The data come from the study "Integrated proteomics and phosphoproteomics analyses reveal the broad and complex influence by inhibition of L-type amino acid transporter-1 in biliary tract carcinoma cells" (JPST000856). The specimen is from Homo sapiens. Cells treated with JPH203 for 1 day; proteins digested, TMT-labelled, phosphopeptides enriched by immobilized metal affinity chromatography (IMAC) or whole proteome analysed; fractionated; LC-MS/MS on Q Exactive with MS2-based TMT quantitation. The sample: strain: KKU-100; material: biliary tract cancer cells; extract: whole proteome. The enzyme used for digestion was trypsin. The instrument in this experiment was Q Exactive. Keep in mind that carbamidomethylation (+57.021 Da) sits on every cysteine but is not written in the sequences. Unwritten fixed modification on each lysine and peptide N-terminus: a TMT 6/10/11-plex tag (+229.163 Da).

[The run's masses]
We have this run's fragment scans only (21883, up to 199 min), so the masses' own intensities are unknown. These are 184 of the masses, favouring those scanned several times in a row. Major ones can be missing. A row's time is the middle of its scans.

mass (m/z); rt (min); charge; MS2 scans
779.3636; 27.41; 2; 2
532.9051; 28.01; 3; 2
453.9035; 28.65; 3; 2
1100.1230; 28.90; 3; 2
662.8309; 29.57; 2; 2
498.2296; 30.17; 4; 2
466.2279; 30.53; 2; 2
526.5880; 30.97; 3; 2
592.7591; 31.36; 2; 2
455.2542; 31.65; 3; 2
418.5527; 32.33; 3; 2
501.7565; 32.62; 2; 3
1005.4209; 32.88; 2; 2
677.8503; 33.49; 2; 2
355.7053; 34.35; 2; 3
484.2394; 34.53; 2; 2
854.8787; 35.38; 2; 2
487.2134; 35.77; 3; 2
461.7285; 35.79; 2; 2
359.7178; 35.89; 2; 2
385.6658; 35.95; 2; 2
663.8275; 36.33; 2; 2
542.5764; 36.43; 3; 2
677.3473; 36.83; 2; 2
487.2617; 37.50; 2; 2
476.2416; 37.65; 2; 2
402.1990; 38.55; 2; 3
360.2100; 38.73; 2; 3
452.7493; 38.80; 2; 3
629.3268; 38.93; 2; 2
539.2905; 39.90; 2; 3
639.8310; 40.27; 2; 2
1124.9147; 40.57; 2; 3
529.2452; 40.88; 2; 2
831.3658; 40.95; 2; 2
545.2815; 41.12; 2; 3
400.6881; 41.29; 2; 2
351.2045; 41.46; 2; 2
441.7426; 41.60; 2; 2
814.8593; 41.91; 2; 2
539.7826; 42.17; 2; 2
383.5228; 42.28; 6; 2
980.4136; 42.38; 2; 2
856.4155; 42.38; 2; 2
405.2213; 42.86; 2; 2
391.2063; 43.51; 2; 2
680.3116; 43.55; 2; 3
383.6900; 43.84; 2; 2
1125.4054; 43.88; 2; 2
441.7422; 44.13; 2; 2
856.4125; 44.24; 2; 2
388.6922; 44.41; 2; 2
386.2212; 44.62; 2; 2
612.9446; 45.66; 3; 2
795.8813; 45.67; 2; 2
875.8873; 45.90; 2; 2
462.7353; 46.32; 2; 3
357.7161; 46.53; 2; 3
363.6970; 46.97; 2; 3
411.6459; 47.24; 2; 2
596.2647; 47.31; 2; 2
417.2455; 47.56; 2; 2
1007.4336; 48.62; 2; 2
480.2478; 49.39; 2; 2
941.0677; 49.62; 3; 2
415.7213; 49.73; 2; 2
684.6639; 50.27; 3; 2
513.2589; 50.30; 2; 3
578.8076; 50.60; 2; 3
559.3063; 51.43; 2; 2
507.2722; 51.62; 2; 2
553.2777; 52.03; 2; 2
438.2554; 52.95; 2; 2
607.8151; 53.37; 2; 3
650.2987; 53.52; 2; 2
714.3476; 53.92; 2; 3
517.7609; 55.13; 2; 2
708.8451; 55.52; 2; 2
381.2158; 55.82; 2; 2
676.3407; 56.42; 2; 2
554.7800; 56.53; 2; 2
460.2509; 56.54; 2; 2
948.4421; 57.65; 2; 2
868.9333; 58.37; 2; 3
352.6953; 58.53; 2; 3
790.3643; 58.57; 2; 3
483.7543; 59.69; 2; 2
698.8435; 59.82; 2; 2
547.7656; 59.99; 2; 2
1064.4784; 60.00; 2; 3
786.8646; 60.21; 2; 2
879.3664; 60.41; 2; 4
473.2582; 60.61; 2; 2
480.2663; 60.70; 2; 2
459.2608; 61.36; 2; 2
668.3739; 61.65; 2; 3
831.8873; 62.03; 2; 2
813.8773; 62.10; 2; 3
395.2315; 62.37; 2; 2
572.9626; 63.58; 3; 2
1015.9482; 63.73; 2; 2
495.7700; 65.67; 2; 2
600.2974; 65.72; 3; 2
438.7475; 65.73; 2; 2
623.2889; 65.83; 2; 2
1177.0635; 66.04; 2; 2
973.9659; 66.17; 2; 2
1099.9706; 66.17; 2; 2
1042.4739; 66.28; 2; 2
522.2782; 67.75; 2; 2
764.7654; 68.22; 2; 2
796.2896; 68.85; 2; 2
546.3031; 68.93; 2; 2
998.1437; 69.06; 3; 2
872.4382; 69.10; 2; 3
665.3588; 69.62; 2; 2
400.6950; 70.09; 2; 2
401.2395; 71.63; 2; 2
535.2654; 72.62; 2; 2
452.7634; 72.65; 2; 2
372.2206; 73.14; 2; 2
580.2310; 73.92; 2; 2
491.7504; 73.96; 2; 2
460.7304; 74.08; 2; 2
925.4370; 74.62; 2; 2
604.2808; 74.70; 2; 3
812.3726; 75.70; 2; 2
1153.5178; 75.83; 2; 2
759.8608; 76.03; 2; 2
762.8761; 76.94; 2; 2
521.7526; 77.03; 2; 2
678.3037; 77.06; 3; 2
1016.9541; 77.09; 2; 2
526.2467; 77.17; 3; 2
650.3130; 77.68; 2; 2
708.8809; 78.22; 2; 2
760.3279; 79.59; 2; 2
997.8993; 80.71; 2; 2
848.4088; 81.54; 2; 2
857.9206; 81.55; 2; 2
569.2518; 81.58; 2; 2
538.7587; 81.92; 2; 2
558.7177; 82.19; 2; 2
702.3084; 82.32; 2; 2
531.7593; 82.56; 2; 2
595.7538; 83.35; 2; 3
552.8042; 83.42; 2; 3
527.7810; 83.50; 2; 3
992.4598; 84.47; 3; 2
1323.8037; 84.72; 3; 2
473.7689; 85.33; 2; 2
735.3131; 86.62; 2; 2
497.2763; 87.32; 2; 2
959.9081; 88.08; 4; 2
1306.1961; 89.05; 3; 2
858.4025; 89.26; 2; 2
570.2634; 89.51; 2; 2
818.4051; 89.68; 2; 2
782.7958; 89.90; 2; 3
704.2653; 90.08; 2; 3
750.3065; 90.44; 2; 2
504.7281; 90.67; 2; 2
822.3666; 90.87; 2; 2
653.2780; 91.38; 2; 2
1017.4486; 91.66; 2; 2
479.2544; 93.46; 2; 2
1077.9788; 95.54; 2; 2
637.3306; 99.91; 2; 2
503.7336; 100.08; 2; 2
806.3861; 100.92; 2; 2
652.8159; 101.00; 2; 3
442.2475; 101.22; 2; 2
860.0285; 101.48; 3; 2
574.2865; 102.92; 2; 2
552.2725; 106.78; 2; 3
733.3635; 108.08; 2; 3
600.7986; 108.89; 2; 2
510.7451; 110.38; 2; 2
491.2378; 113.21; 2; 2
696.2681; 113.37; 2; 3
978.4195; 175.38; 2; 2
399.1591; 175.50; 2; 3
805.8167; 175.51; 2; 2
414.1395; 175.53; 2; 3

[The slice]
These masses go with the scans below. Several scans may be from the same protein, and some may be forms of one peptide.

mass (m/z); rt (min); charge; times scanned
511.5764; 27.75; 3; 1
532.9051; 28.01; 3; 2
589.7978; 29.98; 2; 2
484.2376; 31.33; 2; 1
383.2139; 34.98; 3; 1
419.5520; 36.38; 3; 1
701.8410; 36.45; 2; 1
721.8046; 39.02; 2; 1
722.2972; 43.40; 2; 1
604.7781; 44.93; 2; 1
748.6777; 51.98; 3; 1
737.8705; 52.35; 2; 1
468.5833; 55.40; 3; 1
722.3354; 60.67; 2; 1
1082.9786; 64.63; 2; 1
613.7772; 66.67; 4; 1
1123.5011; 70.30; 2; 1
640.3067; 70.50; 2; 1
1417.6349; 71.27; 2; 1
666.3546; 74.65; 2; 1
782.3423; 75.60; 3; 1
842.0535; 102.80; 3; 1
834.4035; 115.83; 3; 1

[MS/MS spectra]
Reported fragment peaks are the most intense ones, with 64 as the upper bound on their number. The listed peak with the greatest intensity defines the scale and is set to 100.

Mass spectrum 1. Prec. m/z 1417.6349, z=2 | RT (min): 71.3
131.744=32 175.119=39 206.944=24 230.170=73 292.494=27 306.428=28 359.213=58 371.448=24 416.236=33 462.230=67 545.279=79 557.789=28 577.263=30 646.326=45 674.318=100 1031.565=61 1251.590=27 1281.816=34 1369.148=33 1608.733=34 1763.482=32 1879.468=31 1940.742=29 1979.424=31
Peptide call: EGEEPT(ph)VYSDEEEPKDESAR, probability 45%; or EGEEPTVYS(ph)DEEEPKDESAR, probability 30%; or EGEEPTVY(ph)SDEEEPKDESAR, probability 15%
The peaks do not settle the modification site.
Fragment assignments (first sequence): 175.12 y1, 462.23 y4, 577.26 y5, 1031.57 y7, 359.21 b1, 416.24 b2, 545.28 b3, 674.32 b4, 646.33 a4, 230.17 tag ion

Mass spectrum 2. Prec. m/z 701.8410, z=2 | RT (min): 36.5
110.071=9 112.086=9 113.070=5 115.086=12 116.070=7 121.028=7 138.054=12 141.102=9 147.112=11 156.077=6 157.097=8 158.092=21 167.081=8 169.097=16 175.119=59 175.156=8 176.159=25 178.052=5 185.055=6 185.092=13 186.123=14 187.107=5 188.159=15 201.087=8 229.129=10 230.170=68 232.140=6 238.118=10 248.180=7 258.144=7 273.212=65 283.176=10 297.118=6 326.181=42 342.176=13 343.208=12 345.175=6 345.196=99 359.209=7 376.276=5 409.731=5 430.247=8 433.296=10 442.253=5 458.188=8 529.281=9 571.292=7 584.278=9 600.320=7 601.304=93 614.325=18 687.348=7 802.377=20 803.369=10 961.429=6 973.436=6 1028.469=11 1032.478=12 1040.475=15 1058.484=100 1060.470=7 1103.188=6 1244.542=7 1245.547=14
Peptide call: DPSASN(deam)GGGSPAR, probability 99%
Fragment assignments: 175.12 y1, 343.21 y3, 601.30 y7, 803.37 y9, 961.43 y11, 1058.48 y12, 345.20 b1, 442.25 b2, 529.28 b3, 600.32 b4, 687.35 b5, 802.38 b6, 973.44 b9, 1060.47 b10, 158.09 y1-NH3, 229.13 y2-NH3, 326.18 y3-NH3, 584.28 y7-NH3, 1040.48 y12-H2O, 1032.48 a10, 141.10 int(PA-CO), 157.10 int(PS-CO), 167.08 int(PS-H2O), 169.10 int(PA), 185.09 int(PS), 458.19 int(PSASN(deam)), 112.09 imm. R-NH3, 230.17 tag ion

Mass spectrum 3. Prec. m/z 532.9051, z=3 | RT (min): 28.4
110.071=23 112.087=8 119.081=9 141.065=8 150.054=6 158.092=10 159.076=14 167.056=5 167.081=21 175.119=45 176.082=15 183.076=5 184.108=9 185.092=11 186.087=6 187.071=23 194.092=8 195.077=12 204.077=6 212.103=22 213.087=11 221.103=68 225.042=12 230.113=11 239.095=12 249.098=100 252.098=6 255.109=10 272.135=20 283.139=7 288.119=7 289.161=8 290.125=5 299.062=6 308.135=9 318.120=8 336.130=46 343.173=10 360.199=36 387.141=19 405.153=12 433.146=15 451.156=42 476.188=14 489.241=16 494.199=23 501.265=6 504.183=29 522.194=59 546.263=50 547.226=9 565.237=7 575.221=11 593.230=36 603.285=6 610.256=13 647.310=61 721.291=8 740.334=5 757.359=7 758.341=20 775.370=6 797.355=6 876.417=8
Peptide call: unidentified

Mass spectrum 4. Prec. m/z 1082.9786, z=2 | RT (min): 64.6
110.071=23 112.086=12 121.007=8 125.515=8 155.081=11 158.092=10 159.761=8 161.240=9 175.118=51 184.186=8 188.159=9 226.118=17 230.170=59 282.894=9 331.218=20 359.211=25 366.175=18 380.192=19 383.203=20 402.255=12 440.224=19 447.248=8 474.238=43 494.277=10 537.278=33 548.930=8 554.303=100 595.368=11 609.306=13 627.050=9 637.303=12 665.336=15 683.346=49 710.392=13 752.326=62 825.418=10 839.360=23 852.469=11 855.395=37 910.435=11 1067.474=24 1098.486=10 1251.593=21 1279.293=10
Peptide call: EDYDSVEQDGDEPGPQR, probability 99%
Fragment assignments: 175.12 y1, 554.30 y5, 683.35 y6, 855.40 y8, 1098.49 y10, 359.21 b1, 474.24 b2, 637.30 b3, 752.33 b4, 839.36 b5, 1067.47 b7, 158.09 y1-NH3, 383.20 y3-NH3, 440.22 y4-NH3, 537.28 y5-NH3, 665.34 y6-H2O, 331.22 a1, 609.31 a3, 155.08 int(PG), 226.12 int(PQ), 380.19 int(PGPQ), 112.09 imm. R-NH3, 230.17 tag ion

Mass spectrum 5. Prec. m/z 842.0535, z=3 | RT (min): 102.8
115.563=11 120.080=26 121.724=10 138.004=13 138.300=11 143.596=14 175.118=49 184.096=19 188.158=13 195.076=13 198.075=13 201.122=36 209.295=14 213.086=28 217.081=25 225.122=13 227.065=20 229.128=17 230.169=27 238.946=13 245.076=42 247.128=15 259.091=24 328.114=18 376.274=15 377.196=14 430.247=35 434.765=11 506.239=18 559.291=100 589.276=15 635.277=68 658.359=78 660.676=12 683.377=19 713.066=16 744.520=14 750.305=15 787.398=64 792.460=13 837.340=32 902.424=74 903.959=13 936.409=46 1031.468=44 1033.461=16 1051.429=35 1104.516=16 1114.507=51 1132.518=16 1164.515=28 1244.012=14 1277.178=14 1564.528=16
Peptide call: AEEVEDETVELDVSDEEMAR, probability 99%
Fragment assignments: 175.12 y1, 377.20 y3, 506.24 y4, 635.28 y5, 750.31 y6, 837.34 y7, 936.41 y8, 1051.43 y9, 1164.52 y10, 430.25 b2, 559.29 b3, 658.36 b4, 787.40 b5, 902.42 b6, 1031.47 b7, 1132.52 b8, 229.13 y2-NH3, 1114.51 b8-H2O, 1104.52 a8, 201.12 int(TV), 217.08 int(ED-CO), 227.07 int(ED-H2O), 245.08 int(ED), 259.09 int(EE), 230.17 tag ion

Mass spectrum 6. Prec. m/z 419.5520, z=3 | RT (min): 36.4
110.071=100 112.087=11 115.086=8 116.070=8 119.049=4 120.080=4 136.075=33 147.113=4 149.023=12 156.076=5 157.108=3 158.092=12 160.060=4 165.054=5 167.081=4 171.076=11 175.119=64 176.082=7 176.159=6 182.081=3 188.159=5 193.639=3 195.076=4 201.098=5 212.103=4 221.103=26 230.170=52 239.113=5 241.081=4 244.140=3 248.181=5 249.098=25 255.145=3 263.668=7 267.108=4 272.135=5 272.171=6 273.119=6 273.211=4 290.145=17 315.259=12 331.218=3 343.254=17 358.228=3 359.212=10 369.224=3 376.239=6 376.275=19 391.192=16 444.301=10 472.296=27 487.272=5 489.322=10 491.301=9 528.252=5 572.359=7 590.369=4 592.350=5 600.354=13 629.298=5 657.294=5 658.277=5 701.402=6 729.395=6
Peptide call: LEQEHTN(deam)R, probability 99%
Fragment assignments: 175.12 y1, 290.15 y2, 391.19 y3, 528.25 y4, 657.29 y5, 343.25 b1, 472.30 b2, 600.35 b3, 729.40 b4, 157.11 y1-H2O, 158.09 y1-NH3, 272.14 y2-H2O, 273.12 y2-NH3, 315.26 a1, 444.30 a2, 572.36 a3, 701.40 a4, 221.10 int(HT-H2O), 239.11 int(HT), 249.10 int(EH-H2O), 267.11 int(EH), 110.07 imm. H, 112.09 imm. R-NH3, 230.17 tag ion

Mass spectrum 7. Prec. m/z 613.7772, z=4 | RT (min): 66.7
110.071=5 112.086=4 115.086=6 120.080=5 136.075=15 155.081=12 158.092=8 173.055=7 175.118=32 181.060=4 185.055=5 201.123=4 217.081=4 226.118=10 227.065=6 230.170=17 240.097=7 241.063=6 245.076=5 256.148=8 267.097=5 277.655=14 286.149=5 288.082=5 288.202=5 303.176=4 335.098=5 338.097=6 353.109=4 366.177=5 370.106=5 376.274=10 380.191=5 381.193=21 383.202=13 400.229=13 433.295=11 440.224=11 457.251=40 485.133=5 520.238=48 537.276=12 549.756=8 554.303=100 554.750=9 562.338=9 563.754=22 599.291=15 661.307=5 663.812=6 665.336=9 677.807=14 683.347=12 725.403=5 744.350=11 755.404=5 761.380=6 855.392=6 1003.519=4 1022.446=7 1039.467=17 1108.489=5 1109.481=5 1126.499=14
Relative to scan 4, this peptide measures about 287.14 Da heavier. Shared peaks include that scan's y1, y5, y6 and y8. Moved by the same mass: scan 4's b2 to 761.38 (b4 here), b4 to 1039.47 (b6 here), b5 to 1126.50 (b7 here).
Peptide call: MREDYDSVEQDGDEPGPQR, probability 99%
Fragment assignments: 175.12 y1, 303.18 y2, 400.23 y3, 457.25 y4, 554.30 y5, 277.66 y5 2+, 683.35 y6, 855.39 y8, 761.38 b4, 381.19 b4 2+, 1039.47 b6, 520.24 b6 2+, 1126.50 b7, 563.75 b7 2+, 677.81 b9 2+, 158.09 y1-NH3, 286.15 y2-NH3, 383.20 y3-NH3, 440.22 y4-NH3, 537.28 y5-NH3, 665.34 y6-H2O, 744.35 b4-NH3, 1022.45 b6-NH3, 1108.49 b7-H2O, 1109.48 b7-NH3, 554.75 b7-H2O 2+, 155.08 int(PG), 173.06 int(DG), 217.08 int(ED-CO), 226.12 int(PQ), 227.07 int(ED-H2O), 245.08 int(ED), 288.08 int(DGD), 380.19 int(PGPQ), 112.09 imm. R-NH3, 136.08 imm. Y, 230.17 tag ion

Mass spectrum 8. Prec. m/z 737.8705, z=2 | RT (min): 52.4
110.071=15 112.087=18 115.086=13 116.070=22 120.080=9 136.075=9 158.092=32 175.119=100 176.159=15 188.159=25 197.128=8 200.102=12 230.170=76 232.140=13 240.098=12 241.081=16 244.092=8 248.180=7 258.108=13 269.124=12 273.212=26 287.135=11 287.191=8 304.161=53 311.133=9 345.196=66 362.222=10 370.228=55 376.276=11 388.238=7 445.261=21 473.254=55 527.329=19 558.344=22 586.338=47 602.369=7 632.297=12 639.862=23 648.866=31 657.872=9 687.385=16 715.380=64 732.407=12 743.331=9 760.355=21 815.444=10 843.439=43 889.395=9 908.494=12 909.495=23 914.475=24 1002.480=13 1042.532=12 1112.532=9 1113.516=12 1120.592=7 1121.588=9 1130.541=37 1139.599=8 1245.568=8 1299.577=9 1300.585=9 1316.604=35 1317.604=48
Peptide call: DQLEQAQEER, probability 99%
Fragment assignments: 175.12 y1, 304.16 y2, 632.30 y5, 760.36 y6, 889.40 y7, 1002.48 y8, 1130.54 y9, 345.20 b1, 473.25 b2, 586.34 b3, 715.38 b4, 843.44 b5, 914.48 b6, 1042.53 b7, 158.09 y1-NH3, 287.14 y2-NH3, 743.33 y6-NH3, 1112.53 y9-H2O, 1113.52 y9-NH3, 445.26 a2, 558.34 a3, 687.39 a4, 815.44 a5, 200.10 int(QA), 240.10 int(EQ-H2O), 258.11 int(EQ), 112.09 imm. R-NH3, 230.17 tag ion

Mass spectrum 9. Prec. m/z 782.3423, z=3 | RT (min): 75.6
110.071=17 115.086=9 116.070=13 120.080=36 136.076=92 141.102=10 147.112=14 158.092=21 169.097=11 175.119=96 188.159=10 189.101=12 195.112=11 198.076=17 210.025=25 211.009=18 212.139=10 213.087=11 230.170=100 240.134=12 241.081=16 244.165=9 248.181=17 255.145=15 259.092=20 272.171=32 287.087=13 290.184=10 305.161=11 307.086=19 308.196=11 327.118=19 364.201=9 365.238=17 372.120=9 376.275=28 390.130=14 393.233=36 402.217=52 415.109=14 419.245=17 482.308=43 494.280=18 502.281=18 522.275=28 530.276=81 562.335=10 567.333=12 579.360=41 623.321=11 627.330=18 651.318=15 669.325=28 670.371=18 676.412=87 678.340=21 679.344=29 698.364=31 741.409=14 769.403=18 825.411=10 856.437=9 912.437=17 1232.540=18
Peptide call: GDQPAASGDS(ph)DDDEPPPLPR, probability 85%; or GDQPAAS(ph)GDSDDDEPPPLPR, probability 10%
The peaks do not settle the modification site.
Fragment assignments (first sequence): 175.12 y1, 272.17 y2, 482.31 y4, 579.36 y5, 290.18 y5 2+, 676.41 y6, 402.22 b2, 530.28 b3, 627.33 b4, 698.36 b5, 769.40 b6, 856.44 b7, 158.09 y1-NH3, 255.15 y2-NH3, 562.34 y5-NH3, 502.28 a3, 670.37 a5, 741.41 a6, 240.13 int(PAA), 308.20 int(PPL), 230.17 tag ion

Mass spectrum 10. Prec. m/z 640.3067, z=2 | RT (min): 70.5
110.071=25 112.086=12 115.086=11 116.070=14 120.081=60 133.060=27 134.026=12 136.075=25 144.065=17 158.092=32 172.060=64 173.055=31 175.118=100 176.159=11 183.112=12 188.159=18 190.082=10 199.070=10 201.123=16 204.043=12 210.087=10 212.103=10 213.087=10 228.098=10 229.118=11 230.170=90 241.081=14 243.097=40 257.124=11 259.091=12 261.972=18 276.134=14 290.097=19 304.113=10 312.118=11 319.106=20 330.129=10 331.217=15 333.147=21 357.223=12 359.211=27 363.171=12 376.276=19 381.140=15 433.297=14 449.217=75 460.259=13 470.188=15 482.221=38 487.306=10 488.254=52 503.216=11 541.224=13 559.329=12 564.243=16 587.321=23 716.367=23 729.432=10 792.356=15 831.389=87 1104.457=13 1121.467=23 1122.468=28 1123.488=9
Peptide call: unassigned

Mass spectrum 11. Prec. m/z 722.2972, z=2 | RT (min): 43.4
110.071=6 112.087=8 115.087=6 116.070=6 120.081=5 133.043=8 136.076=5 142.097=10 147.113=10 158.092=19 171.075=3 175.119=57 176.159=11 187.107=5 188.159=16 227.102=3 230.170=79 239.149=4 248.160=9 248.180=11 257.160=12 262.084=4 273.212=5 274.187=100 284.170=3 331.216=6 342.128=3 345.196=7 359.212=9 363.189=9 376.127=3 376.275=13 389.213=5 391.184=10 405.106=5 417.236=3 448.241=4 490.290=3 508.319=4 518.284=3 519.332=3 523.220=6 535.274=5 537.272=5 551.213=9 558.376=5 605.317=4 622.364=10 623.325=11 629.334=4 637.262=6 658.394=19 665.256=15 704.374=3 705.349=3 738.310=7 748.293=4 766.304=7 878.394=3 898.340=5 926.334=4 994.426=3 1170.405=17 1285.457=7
Peptide call: CCN(deam)TCEDVR, probability 99%
Fragment assignments: 175.12 y1, 274.19 y2, 389.21 y3, 665.26 b3, 766.30 b4, 926.33 b5, 1170.41 b7, 158.09 y1-NH3, 257.16 y2-NH3, 748.29 b4-H2O, 637.26 a3, 738.31 a4, 898.34 a5, 405.11 int(CED), 112.09 imm. R-NH3, 133.04 imm. C(cam), 230.17 tag ion

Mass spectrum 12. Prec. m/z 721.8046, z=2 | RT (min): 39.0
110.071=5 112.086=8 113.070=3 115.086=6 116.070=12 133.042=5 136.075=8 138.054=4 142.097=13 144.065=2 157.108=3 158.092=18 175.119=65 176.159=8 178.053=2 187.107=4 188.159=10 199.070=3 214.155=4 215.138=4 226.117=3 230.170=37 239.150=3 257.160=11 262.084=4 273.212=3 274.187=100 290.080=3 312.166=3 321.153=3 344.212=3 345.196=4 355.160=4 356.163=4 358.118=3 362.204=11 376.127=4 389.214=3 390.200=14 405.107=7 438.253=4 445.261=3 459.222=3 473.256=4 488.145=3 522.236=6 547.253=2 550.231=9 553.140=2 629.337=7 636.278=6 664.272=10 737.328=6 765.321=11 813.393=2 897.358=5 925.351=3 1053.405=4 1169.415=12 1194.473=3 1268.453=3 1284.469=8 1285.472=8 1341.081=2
Relative to scan 11, this peptide measures about 0.99 Da lighter. Recurring here: that scan's y1, y2 and y3. Shifted by that mass: that scan's b3 to 664.27, b4 to 765.32, b5 to 925.35, b7 to 1169.42.
Peptide call: CCNTCEDVR, probability 99%
Fragment assignments: 175.12 y1, 274.19 y2, 389.21 y3, 1053.41 y8, 390.20 b1, 550.23 b2, 664.27 b3, 765.32 b4, 925.35 b5, 1169.42 b7, 157.11 y1-H2O, 158.09 y1-NH3, 257.16 y2-NH3, 362.20 a1, 522.24 a2, 636.28 a3, 737.33 a4, 897.36 a5, 262.08 int(TC), 290.08 int(CE), 358.12 int(CNT-H2O), 376.13 int(CNT), 405.11 int(CED), 112.09 imm. R-NH3, 133.04 imm. C(cam), 230.17 tag ion

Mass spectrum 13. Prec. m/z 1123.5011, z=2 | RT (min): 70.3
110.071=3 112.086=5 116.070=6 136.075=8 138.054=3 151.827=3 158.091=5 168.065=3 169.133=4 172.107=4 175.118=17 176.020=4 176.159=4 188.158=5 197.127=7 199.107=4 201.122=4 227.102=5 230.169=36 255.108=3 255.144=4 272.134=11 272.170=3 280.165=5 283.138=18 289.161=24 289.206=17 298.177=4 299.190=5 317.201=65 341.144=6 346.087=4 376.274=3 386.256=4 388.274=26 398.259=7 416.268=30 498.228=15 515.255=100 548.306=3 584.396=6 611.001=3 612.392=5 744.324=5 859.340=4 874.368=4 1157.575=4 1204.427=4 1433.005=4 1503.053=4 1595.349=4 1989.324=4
Peptide call: SVPVTVDDDDDDNDPENR, probability 99%
Fragment assignments: 175.12 y1, 289.16 y2, 515.26 y4, 744.32 y6, 1204.43 y10, 317.20 b1, 416.27 b2, 612.39 b4, 1157.58 b9, 158.09 y1-NH3, 272.13 y2-NH3, 498.23 y4-NH3, 398.26 b2-H2O, 289.21 a1, 388.27 a2, 584.40 a4, 169.13 int(VP-CO), 197.13 int(VP), 199.11 int(PE-CO), 201.12 int(VT), 227.10 int(PE), 280.17 int(PVT-H2O), 298.18 int(PVT), 341.14 int(PEN), 346.09 int(DDD), 112.09 imm. R-NH3, 230.17 tag ion

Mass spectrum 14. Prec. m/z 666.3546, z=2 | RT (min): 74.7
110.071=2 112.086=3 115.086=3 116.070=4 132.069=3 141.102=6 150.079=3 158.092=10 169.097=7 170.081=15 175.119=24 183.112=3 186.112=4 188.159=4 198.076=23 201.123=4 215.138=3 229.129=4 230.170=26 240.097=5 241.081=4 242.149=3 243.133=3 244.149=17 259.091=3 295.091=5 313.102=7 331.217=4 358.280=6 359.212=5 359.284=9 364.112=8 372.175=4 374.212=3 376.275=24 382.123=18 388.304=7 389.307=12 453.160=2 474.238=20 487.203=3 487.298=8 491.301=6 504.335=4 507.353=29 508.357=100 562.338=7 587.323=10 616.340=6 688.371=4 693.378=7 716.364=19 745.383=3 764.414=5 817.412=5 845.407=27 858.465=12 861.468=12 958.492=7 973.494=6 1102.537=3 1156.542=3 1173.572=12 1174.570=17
Peptide call: EDLEELQAR, probability 99%
Fragment assignments: 175.12 y1, 374.21 y3, 487.30 y4, 616.34 y5, 745.38 y6, 858.47 y7, 973.49 y8, 359.21 b1, 474.24 b2, 587.32 b3, 716.36 b4, 845.41 b5, 958.49 b6, 158.09 y1-NH3, 229.13 y2-NH3, 331.22 a1, 688.37 a4, 817.41 a5, 372.18 int(LEE), 487.20 int(DLEE), 112.09 imm. R-NH3, 230.17 tag ion

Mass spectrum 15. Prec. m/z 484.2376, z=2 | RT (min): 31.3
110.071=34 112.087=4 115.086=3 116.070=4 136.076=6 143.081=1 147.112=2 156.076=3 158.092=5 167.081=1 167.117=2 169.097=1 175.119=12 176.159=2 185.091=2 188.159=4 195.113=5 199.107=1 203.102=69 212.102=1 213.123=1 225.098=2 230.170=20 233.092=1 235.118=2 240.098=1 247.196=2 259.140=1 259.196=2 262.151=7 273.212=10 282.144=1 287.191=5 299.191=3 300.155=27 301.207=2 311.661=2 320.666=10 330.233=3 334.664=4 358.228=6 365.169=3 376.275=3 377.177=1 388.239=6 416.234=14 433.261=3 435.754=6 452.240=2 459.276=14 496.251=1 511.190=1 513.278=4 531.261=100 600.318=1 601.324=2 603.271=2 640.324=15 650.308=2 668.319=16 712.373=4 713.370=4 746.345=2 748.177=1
Peptide call: GEDHPPS, probability 95%
Fragment assignments: 203.10 y2, 300.16 y3, 287.19 b1, 416.23 b2, 531.26 b3, 668.32 b4, 334.66 b4 2+, 185.09 y2-H2O, 282.14 y3-H2O, 650.31 b4-H2O, 259.20 a1, 388.24 a2, 640.32 a4, 167.12 int(PP-CO), 195.11 int(PP), 235.12 int(HP), 110.07 imm. H, 230.17 tag ion

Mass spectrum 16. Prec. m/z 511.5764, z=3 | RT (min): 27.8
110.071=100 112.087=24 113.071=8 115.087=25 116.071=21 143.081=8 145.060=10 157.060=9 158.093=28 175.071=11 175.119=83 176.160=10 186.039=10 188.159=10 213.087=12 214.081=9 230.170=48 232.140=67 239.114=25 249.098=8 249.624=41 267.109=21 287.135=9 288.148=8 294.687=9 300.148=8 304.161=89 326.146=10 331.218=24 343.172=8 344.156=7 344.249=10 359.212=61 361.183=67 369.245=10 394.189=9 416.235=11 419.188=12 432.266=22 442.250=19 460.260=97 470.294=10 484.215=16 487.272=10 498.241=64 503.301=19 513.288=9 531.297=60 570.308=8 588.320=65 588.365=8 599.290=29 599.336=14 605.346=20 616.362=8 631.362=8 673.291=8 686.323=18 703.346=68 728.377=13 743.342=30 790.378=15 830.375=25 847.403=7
Peptide call: ETAGN(deam)SGSTHEGR, probability 99%
Fragment assignments: 175.12 y1, 232.14 y2, 361.18 y3, 498.24 y4, 249.62 y4 2+, 599.29 y5, 300.15 y5 2+, 686.32 y6, 743.34 y7, 830.38 y8, 359.21 b1, 460.26 b2, 531.30 b3, 588.32 b4, 703.35 b5, 790.38 b6, 847.40 b7, 158.09 y1-NH3, 343.17 y3-H2O, 344.16 y3-NH3, 442.25 b2-H2O, 513.29 b3-H2O, 570.31 b4-H2O, 331.22 a1, 432.27 a2, 503.30 a3, 145.06 int(SG), 239.11 int(TH), 249.10 int(HE-H2O), 267.11 int(HE), 326.15 int(STH), 110.07 imm. H, 112.09 imm. R-NH3, 230.17 tag ion

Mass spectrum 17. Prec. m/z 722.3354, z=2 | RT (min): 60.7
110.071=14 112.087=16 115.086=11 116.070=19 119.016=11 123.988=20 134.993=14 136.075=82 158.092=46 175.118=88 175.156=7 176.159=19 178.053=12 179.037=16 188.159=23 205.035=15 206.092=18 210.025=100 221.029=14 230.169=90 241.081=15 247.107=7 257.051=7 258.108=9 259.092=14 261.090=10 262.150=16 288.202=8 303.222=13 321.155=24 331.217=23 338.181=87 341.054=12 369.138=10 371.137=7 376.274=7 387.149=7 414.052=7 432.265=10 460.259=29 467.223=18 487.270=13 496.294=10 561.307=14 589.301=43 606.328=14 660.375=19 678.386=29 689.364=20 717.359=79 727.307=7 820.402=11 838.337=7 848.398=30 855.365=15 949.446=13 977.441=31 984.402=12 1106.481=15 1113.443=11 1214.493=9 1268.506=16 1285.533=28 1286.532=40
Peptide call: TEEQMEEYR, probability 99%
Fragment assignments: 175.12 y1, 338.18 y2, 467.22 y3, 727.31 y5, 855.37 y6, 984.40 y7, 1113.44 y8, 331.22 b1, 460.26 b2, 589.30 b3, 717.36 b4, 848.40 b5, 977.44 b6, 1106.48 b7, 158.09 y1-NH3, 321.16 y2-NH3, 838.34 y6-NH3, 303.22 a1, 432.27 a2, 561.31 a3, 689.36 a4, 820.40 a5, 949.45 a6, 241.08 int(EE-H2O), 258.11 int(EQ), 259.09 int(EE), 261.09 int(ME), 369.14 int(EEQ-H2O), 387.15 int(EEQ), 112.09 imm. R-NH3, 136.08 imm. Y, 230.17 tag ion

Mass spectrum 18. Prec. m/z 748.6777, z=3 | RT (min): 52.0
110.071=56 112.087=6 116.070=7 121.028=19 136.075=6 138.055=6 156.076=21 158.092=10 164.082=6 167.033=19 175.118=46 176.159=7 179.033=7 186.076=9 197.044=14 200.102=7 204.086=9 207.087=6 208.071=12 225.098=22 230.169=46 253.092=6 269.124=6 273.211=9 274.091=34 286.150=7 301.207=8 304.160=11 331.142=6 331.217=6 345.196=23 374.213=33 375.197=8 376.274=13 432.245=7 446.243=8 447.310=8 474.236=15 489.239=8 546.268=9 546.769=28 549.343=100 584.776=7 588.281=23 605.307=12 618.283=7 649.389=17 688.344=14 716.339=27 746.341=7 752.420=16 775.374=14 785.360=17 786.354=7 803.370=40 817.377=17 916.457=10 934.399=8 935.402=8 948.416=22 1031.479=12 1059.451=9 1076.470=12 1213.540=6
Peptide call: DENQSIN(deam)HQMAQEDAQR, probability 99%
Fragment assignments: 175.12 y1, 374.21 y3, 489.24 y4, 618.28 y5, 746.34 y6, 817.38 y7, 948.42 y8, 1076.47 y9, 1213.54 y10, 345.20 b1, 474.24 b2, 588.28 b3, 716.34 b4, 803.37 b5, 916.46 b6, 1031.48 b7, 584.78 b8 2+, 158.09 y1-NH3, 286.15 y2-NH3, 1059.45 y9-NH3, 785.36 b5-H2O, 446.24 a2, 688.34 a4, 775.37 a5, 200.10 int(AQ), 225.10 int(N(deam)H-CO), 253.09 int(N(deam)H), 331.14 int(QMA), 110.07 imm. H, 112.09 imm. R-NH3, 230.17 tag ion

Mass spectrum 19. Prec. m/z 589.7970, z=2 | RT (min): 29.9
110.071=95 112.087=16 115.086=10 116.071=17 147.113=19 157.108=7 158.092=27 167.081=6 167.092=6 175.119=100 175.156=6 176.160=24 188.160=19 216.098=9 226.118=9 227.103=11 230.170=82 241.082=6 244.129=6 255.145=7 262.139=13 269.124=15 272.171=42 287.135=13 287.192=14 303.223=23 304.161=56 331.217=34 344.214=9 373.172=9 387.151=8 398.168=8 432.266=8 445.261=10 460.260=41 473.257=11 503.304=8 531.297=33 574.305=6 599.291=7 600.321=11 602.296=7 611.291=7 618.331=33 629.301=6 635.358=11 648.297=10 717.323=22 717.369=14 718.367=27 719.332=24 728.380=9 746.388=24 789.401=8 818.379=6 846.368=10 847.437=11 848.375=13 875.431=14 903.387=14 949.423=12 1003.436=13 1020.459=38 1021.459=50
Peptide call: TEASQEER, probability 99%
Fragment assignments: 175.12 y1, 304.16 y2, 648.30 y5, 719.33 y6, 848.38 y7, 331.22 b1, 460.26 b2, 531.30 b3, 618.33 b4, 746.39 b5, 875.43 b6, 157.11 y1-H2O, 158.09 y1-NH3, 287.14 y2-NH3, 600.32 b4-H2O, 728.38 b5-H2O, 303.22 a1, 432.27 a2, 503.30 a3, 847.44 a6, 387.15 int(QEE), 112.09 imm. R-NH3, 230.17 tag ion

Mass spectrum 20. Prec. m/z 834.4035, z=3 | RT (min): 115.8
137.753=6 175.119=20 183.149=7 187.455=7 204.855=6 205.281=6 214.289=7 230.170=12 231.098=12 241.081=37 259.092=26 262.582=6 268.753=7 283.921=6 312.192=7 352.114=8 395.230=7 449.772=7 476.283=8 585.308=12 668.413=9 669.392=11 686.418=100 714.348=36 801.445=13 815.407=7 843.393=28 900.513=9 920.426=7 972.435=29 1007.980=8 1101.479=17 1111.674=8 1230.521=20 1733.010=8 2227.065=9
Peptide call: PEEEEEEEEELVDPLTTVR, probability 99%
Fragment assignments: 175.12 y1, 476.28 y4, 686.42 y6, 801.45 y7, 900.51 y8, 585.31 b3, 714.35 b4, 843.39 b5, 972.44 b6, 1101.48 b7, 1230.52 b8, 668.41 y6-H2O, 669.39 y6-NH3, 231.10 int(EE-CO), 241.08 int(EE-H2O), 259.09 int(EE), 312.19 int(PLT), 230.17 tag ion

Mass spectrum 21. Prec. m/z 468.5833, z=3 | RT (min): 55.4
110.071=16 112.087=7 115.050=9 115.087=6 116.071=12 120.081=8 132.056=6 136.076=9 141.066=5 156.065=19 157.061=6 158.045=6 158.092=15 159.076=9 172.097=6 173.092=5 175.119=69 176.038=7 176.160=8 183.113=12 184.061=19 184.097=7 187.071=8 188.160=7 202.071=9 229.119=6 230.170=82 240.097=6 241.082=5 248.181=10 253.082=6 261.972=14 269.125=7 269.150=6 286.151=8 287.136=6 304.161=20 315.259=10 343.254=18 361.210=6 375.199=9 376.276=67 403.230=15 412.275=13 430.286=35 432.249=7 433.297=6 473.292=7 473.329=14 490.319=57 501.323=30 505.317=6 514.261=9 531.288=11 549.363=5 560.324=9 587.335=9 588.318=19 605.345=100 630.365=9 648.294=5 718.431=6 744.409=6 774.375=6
Peptide call: ISAEGGEQVER, probability 99%
Fragment assignments: 175.12 y1, 304.16 y2, 403.23 y3, 531.29 y4, 774.38 y7, 343.25 b1, 430.29 b2, 501.32 b3, 630.37 b4, 744.41 b6, 158.09 y1-NH3, 286.15 y2-H2O, 287.14 y2-NH3, 514.26 y4-NH3, 412.28 b2-H2O, 315.26 a1, 473.33 a3, 112.09 imm. R-NH3, 230.17 tag ion

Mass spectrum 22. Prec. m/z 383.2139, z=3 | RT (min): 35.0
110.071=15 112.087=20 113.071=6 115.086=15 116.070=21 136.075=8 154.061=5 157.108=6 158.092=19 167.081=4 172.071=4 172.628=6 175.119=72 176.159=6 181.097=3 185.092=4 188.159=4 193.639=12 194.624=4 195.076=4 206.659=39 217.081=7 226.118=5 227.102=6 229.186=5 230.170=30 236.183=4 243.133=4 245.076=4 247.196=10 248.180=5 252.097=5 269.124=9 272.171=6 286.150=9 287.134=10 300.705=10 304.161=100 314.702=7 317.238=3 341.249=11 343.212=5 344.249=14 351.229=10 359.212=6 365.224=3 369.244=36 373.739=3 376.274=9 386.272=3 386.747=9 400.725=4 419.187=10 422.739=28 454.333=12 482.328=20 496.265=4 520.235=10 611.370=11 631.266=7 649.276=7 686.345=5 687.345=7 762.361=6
Peptide call: RIETDER, probability 95%
Fragment assignments: 175.12 y1, 304.16 y2, 419.19 y3, 520.24 y4, 649.28 y5, 762.36 y6, 386.27 b1, 193.64 b1 2+, 314.70 b3 2+, 365.22 b4 2+, 422.74 b5 2+, 157.11 y1-H2O, 158.09 y1-NH3, 286.15 y2-H2O, 287.13 y2-NH3, 631.27 y5-H2O, 482.33 b2-NH3, 611.37 b3-NH3, 217.08 int(TD), 243.13 int(IE), 245.08 int(DE), 112.09 imm. R-NH3, 230.17 tag ion

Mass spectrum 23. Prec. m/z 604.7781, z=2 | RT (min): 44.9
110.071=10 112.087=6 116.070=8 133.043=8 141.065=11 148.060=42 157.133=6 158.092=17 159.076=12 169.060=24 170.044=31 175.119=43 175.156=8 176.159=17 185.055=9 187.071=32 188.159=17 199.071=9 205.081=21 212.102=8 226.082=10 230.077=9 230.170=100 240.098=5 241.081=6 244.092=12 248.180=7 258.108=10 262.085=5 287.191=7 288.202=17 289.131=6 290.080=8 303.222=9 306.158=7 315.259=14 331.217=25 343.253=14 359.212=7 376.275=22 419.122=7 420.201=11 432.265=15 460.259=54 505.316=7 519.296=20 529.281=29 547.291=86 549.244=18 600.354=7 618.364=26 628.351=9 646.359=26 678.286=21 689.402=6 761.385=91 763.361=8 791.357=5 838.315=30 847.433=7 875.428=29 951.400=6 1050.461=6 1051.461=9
Peptide call: TESVDNEGE, probability 99%
Fragment assignments: 148.06 y1, 205.08 y2, 331.22 b1, 460.26 b2, 547.29 b3, 646.36 b4, 761.39 b5, 875.43 b6, 187.07 y2-H2O, 529.28 b3-H2O, 628.35 b4-H2O, 303.22 a1, 432.27 a2, 519.30 a3, 618.36 a4, 847.43 a6, 226.08 int(NE-H2O), 230.08 int(DN), 244.09 int(NE), 230.17 tag ion

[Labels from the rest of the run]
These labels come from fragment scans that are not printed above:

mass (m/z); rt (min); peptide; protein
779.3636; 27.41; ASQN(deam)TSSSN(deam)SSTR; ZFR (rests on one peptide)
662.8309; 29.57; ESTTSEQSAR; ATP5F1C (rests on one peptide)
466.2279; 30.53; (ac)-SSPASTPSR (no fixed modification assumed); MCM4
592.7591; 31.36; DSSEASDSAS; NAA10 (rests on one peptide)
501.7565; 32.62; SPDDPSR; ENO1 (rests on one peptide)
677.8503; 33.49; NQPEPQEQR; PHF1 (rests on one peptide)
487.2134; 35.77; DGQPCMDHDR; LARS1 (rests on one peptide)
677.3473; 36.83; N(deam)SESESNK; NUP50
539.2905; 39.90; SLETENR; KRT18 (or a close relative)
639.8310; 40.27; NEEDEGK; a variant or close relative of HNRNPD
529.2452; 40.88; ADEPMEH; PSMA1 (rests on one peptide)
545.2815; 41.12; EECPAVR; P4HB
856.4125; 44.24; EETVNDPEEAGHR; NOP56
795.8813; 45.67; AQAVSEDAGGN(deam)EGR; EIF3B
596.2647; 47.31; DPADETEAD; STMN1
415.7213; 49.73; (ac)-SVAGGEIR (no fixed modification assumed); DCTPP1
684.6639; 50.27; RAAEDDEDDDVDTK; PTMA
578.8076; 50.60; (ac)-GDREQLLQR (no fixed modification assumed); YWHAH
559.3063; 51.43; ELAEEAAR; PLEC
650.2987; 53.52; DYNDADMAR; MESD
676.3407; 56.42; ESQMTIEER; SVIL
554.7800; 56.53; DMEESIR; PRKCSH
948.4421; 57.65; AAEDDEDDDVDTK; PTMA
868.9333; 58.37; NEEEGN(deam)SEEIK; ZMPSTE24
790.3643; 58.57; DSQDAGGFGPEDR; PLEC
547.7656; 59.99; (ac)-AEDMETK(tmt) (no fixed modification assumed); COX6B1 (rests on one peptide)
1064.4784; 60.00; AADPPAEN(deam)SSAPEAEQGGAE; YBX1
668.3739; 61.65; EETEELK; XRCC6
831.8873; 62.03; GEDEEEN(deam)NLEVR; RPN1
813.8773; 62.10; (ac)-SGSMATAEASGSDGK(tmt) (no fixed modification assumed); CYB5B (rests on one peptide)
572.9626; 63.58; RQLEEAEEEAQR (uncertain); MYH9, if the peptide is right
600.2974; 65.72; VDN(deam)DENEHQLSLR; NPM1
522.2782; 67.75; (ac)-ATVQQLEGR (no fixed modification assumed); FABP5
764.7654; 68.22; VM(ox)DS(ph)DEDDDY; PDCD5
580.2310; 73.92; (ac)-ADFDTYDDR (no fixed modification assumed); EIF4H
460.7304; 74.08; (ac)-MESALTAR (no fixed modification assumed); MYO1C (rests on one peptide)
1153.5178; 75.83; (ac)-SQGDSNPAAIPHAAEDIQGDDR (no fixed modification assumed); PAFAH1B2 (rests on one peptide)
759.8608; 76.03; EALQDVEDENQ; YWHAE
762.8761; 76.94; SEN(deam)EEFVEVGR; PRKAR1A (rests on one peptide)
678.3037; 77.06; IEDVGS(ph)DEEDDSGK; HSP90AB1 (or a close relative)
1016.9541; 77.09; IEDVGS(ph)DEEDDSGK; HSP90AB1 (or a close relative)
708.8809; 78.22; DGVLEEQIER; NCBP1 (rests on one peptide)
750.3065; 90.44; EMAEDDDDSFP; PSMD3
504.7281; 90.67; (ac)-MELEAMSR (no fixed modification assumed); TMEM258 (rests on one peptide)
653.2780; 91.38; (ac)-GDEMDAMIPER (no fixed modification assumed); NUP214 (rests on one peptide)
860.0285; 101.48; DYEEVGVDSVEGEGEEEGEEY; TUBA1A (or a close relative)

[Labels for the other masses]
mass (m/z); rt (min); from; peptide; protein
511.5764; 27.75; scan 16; ETAGN(deam)SGSTHEGR; VIPAS39
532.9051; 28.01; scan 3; no label; -
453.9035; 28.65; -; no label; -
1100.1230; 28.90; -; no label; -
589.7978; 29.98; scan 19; TEASQEER; NOL8
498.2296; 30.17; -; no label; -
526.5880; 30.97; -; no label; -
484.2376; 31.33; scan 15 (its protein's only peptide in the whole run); GEDHPPS; MED10 (rests on one peptide)
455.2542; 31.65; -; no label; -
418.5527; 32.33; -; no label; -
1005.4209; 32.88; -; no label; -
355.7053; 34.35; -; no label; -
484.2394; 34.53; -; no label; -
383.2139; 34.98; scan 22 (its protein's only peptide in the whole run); RIETDER; GTF2E1 (rests on one peptide)
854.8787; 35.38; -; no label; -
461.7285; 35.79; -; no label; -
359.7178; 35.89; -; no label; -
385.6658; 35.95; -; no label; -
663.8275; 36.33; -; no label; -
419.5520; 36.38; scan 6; LEQEHTN(deam)R; SLK
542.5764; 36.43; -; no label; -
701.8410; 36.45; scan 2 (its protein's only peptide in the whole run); DPSASN(deam)GGGSPAR; SORBS3 (rests on one peptide)
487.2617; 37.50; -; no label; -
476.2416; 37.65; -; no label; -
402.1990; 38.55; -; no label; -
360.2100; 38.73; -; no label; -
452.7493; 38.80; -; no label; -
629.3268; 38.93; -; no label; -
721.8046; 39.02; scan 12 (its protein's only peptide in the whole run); CCNTCEDVR; ERGIC3 (rests on one peptide)
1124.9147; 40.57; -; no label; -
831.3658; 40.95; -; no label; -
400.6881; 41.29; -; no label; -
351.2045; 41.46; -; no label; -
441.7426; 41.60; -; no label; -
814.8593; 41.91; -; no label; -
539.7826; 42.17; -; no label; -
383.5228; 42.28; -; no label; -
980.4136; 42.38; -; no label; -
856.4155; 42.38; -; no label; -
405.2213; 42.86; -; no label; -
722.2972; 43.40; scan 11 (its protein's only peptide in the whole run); CCN(deam)TCEDVR; ERGIC3 (rests on one peptide)
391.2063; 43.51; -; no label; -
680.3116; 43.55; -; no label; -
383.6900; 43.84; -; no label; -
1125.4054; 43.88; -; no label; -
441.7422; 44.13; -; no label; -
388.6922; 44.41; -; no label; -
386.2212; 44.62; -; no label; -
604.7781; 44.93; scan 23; TESVDNEGE; HMGN3
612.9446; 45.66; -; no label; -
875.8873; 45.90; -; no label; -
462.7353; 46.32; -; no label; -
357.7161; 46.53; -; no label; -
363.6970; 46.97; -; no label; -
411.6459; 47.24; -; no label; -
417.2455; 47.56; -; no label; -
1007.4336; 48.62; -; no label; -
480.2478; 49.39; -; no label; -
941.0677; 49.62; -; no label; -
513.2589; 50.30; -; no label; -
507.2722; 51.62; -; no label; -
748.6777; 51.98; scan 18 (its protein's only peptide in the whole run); DENQSIN(deam)HQMAQEDAQR; ANXA7 (rests on one peptide)
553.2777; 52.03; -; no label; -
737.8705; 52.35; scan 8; DQLEQAQEER; GRIPAP1
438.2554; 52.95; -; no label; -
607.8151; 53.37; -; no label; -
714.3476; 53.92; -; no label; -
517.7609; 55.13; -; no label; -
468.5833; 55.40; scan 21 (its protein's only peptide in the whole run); ISAEGGEQVER; APOL2 (rests on one peptide)
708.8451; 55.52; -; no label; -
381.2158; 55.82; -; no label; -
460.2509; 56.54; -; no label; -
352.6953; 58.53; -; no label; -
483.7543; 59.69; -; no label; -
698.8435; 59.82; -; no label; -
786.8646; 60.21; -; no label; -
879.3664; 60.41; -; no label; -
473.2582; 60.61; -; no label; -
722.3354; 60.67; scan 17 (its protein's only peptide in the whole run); TEEQMEEYR; BTN2A1 (or a close relative) (rests on one peptide)
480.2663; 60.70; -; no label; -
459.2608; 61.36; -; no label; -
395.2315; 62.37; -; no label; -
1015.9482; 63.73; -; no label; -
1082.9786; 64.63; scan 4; EDYDSVEQDGDEPGPQR; RBM8A
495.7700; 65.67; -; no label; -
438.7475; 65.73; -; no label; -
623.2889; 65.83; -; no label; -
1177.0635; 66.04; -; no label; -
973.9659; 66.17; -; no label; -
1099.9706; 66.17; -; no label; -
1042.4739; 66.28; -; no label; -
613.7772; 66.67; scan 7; MREDYDSVEQDGDEPGPQR; RBM8A
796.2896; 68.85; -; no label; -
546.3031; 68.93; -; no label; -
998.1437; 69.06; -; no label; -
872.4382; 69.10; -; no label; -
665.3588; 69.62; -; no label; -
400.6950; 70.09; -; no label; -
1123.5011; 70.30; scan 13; SVPVTVDDDDDDNDPENR; ATRX
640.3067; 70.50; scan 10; no label; -
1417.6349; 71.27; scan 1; EGEEPT(ph)VYSDEEEPKDESAR (site uncertain); PGRMC1
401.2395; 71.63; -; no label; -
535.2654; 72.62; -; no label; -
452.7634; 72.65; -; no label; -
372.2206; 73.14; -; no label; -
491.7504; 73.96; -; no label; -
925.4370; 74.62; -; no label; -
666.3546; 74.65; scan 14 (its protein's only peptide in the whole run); EDLEELQAR; CYB5R1 (rests on one peptide)
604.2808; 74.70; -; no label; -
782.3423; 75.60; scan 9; GDQPAASGDS(ph)DDDEPPPLPR (site uncertain); PGRMC1
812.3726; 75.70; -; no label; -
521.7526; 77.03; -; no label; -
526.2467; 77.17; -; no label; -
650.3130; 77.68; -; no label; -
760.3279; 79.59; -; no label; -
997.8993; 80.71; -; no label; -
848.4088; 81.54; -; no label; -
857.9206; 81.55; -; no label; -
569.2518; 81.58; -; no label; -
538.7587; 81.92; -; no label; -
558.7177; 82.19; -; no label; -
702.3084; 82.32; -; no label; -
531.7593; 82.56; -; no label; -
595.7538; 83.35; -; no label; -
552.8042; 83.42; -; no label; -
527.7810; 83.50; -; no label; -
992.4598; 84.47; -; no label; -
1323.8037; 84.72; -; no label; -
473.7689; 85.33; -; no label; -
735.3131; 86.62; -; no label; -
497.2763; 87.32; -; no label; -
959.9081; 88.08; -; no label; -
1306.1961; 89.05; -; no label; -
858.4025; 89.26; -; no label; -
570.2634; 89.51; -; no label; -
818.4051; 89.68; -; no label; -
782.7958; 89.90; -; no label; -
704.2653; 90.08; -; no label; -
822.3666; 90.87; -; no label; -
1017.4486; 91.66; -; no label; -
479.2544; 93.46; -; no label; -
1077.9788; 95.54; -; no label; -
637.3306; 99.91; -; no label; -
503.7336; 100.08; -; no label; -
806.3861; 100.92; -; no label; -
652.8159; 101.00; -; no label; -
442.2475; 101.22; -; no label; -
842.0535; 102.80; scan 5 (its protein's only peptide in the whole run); AEEVEDETVELDVSDEEMAR; MPHOSPH6 (rests on one peptide)
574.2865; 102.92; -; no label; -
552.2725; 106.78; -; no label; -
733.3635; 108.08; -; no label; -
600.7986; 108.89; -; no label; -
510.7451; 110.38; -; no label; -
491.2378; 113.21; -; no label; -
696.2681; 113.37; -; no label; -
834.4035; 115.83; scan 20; PEEEEEEEEELVDPLTTVR; UQCRH (or a close relative)
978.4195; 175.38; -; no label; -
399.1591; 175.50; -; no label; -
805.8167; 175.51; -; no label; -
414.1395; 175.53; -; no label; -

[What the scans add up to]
- Scans 1 and 9: 2 peptides of Membrane-associated progesterone receptor component 1 (PGRMC1, O00264). These scans cover residues 48-67 and 173-192 of its 195 residues.
- Scans 4 and 7: 2 peptides of RNA-binding protein 8A (RBM8A, Q9Y5S9). These scans cover residues 50-68 of its 174 residues.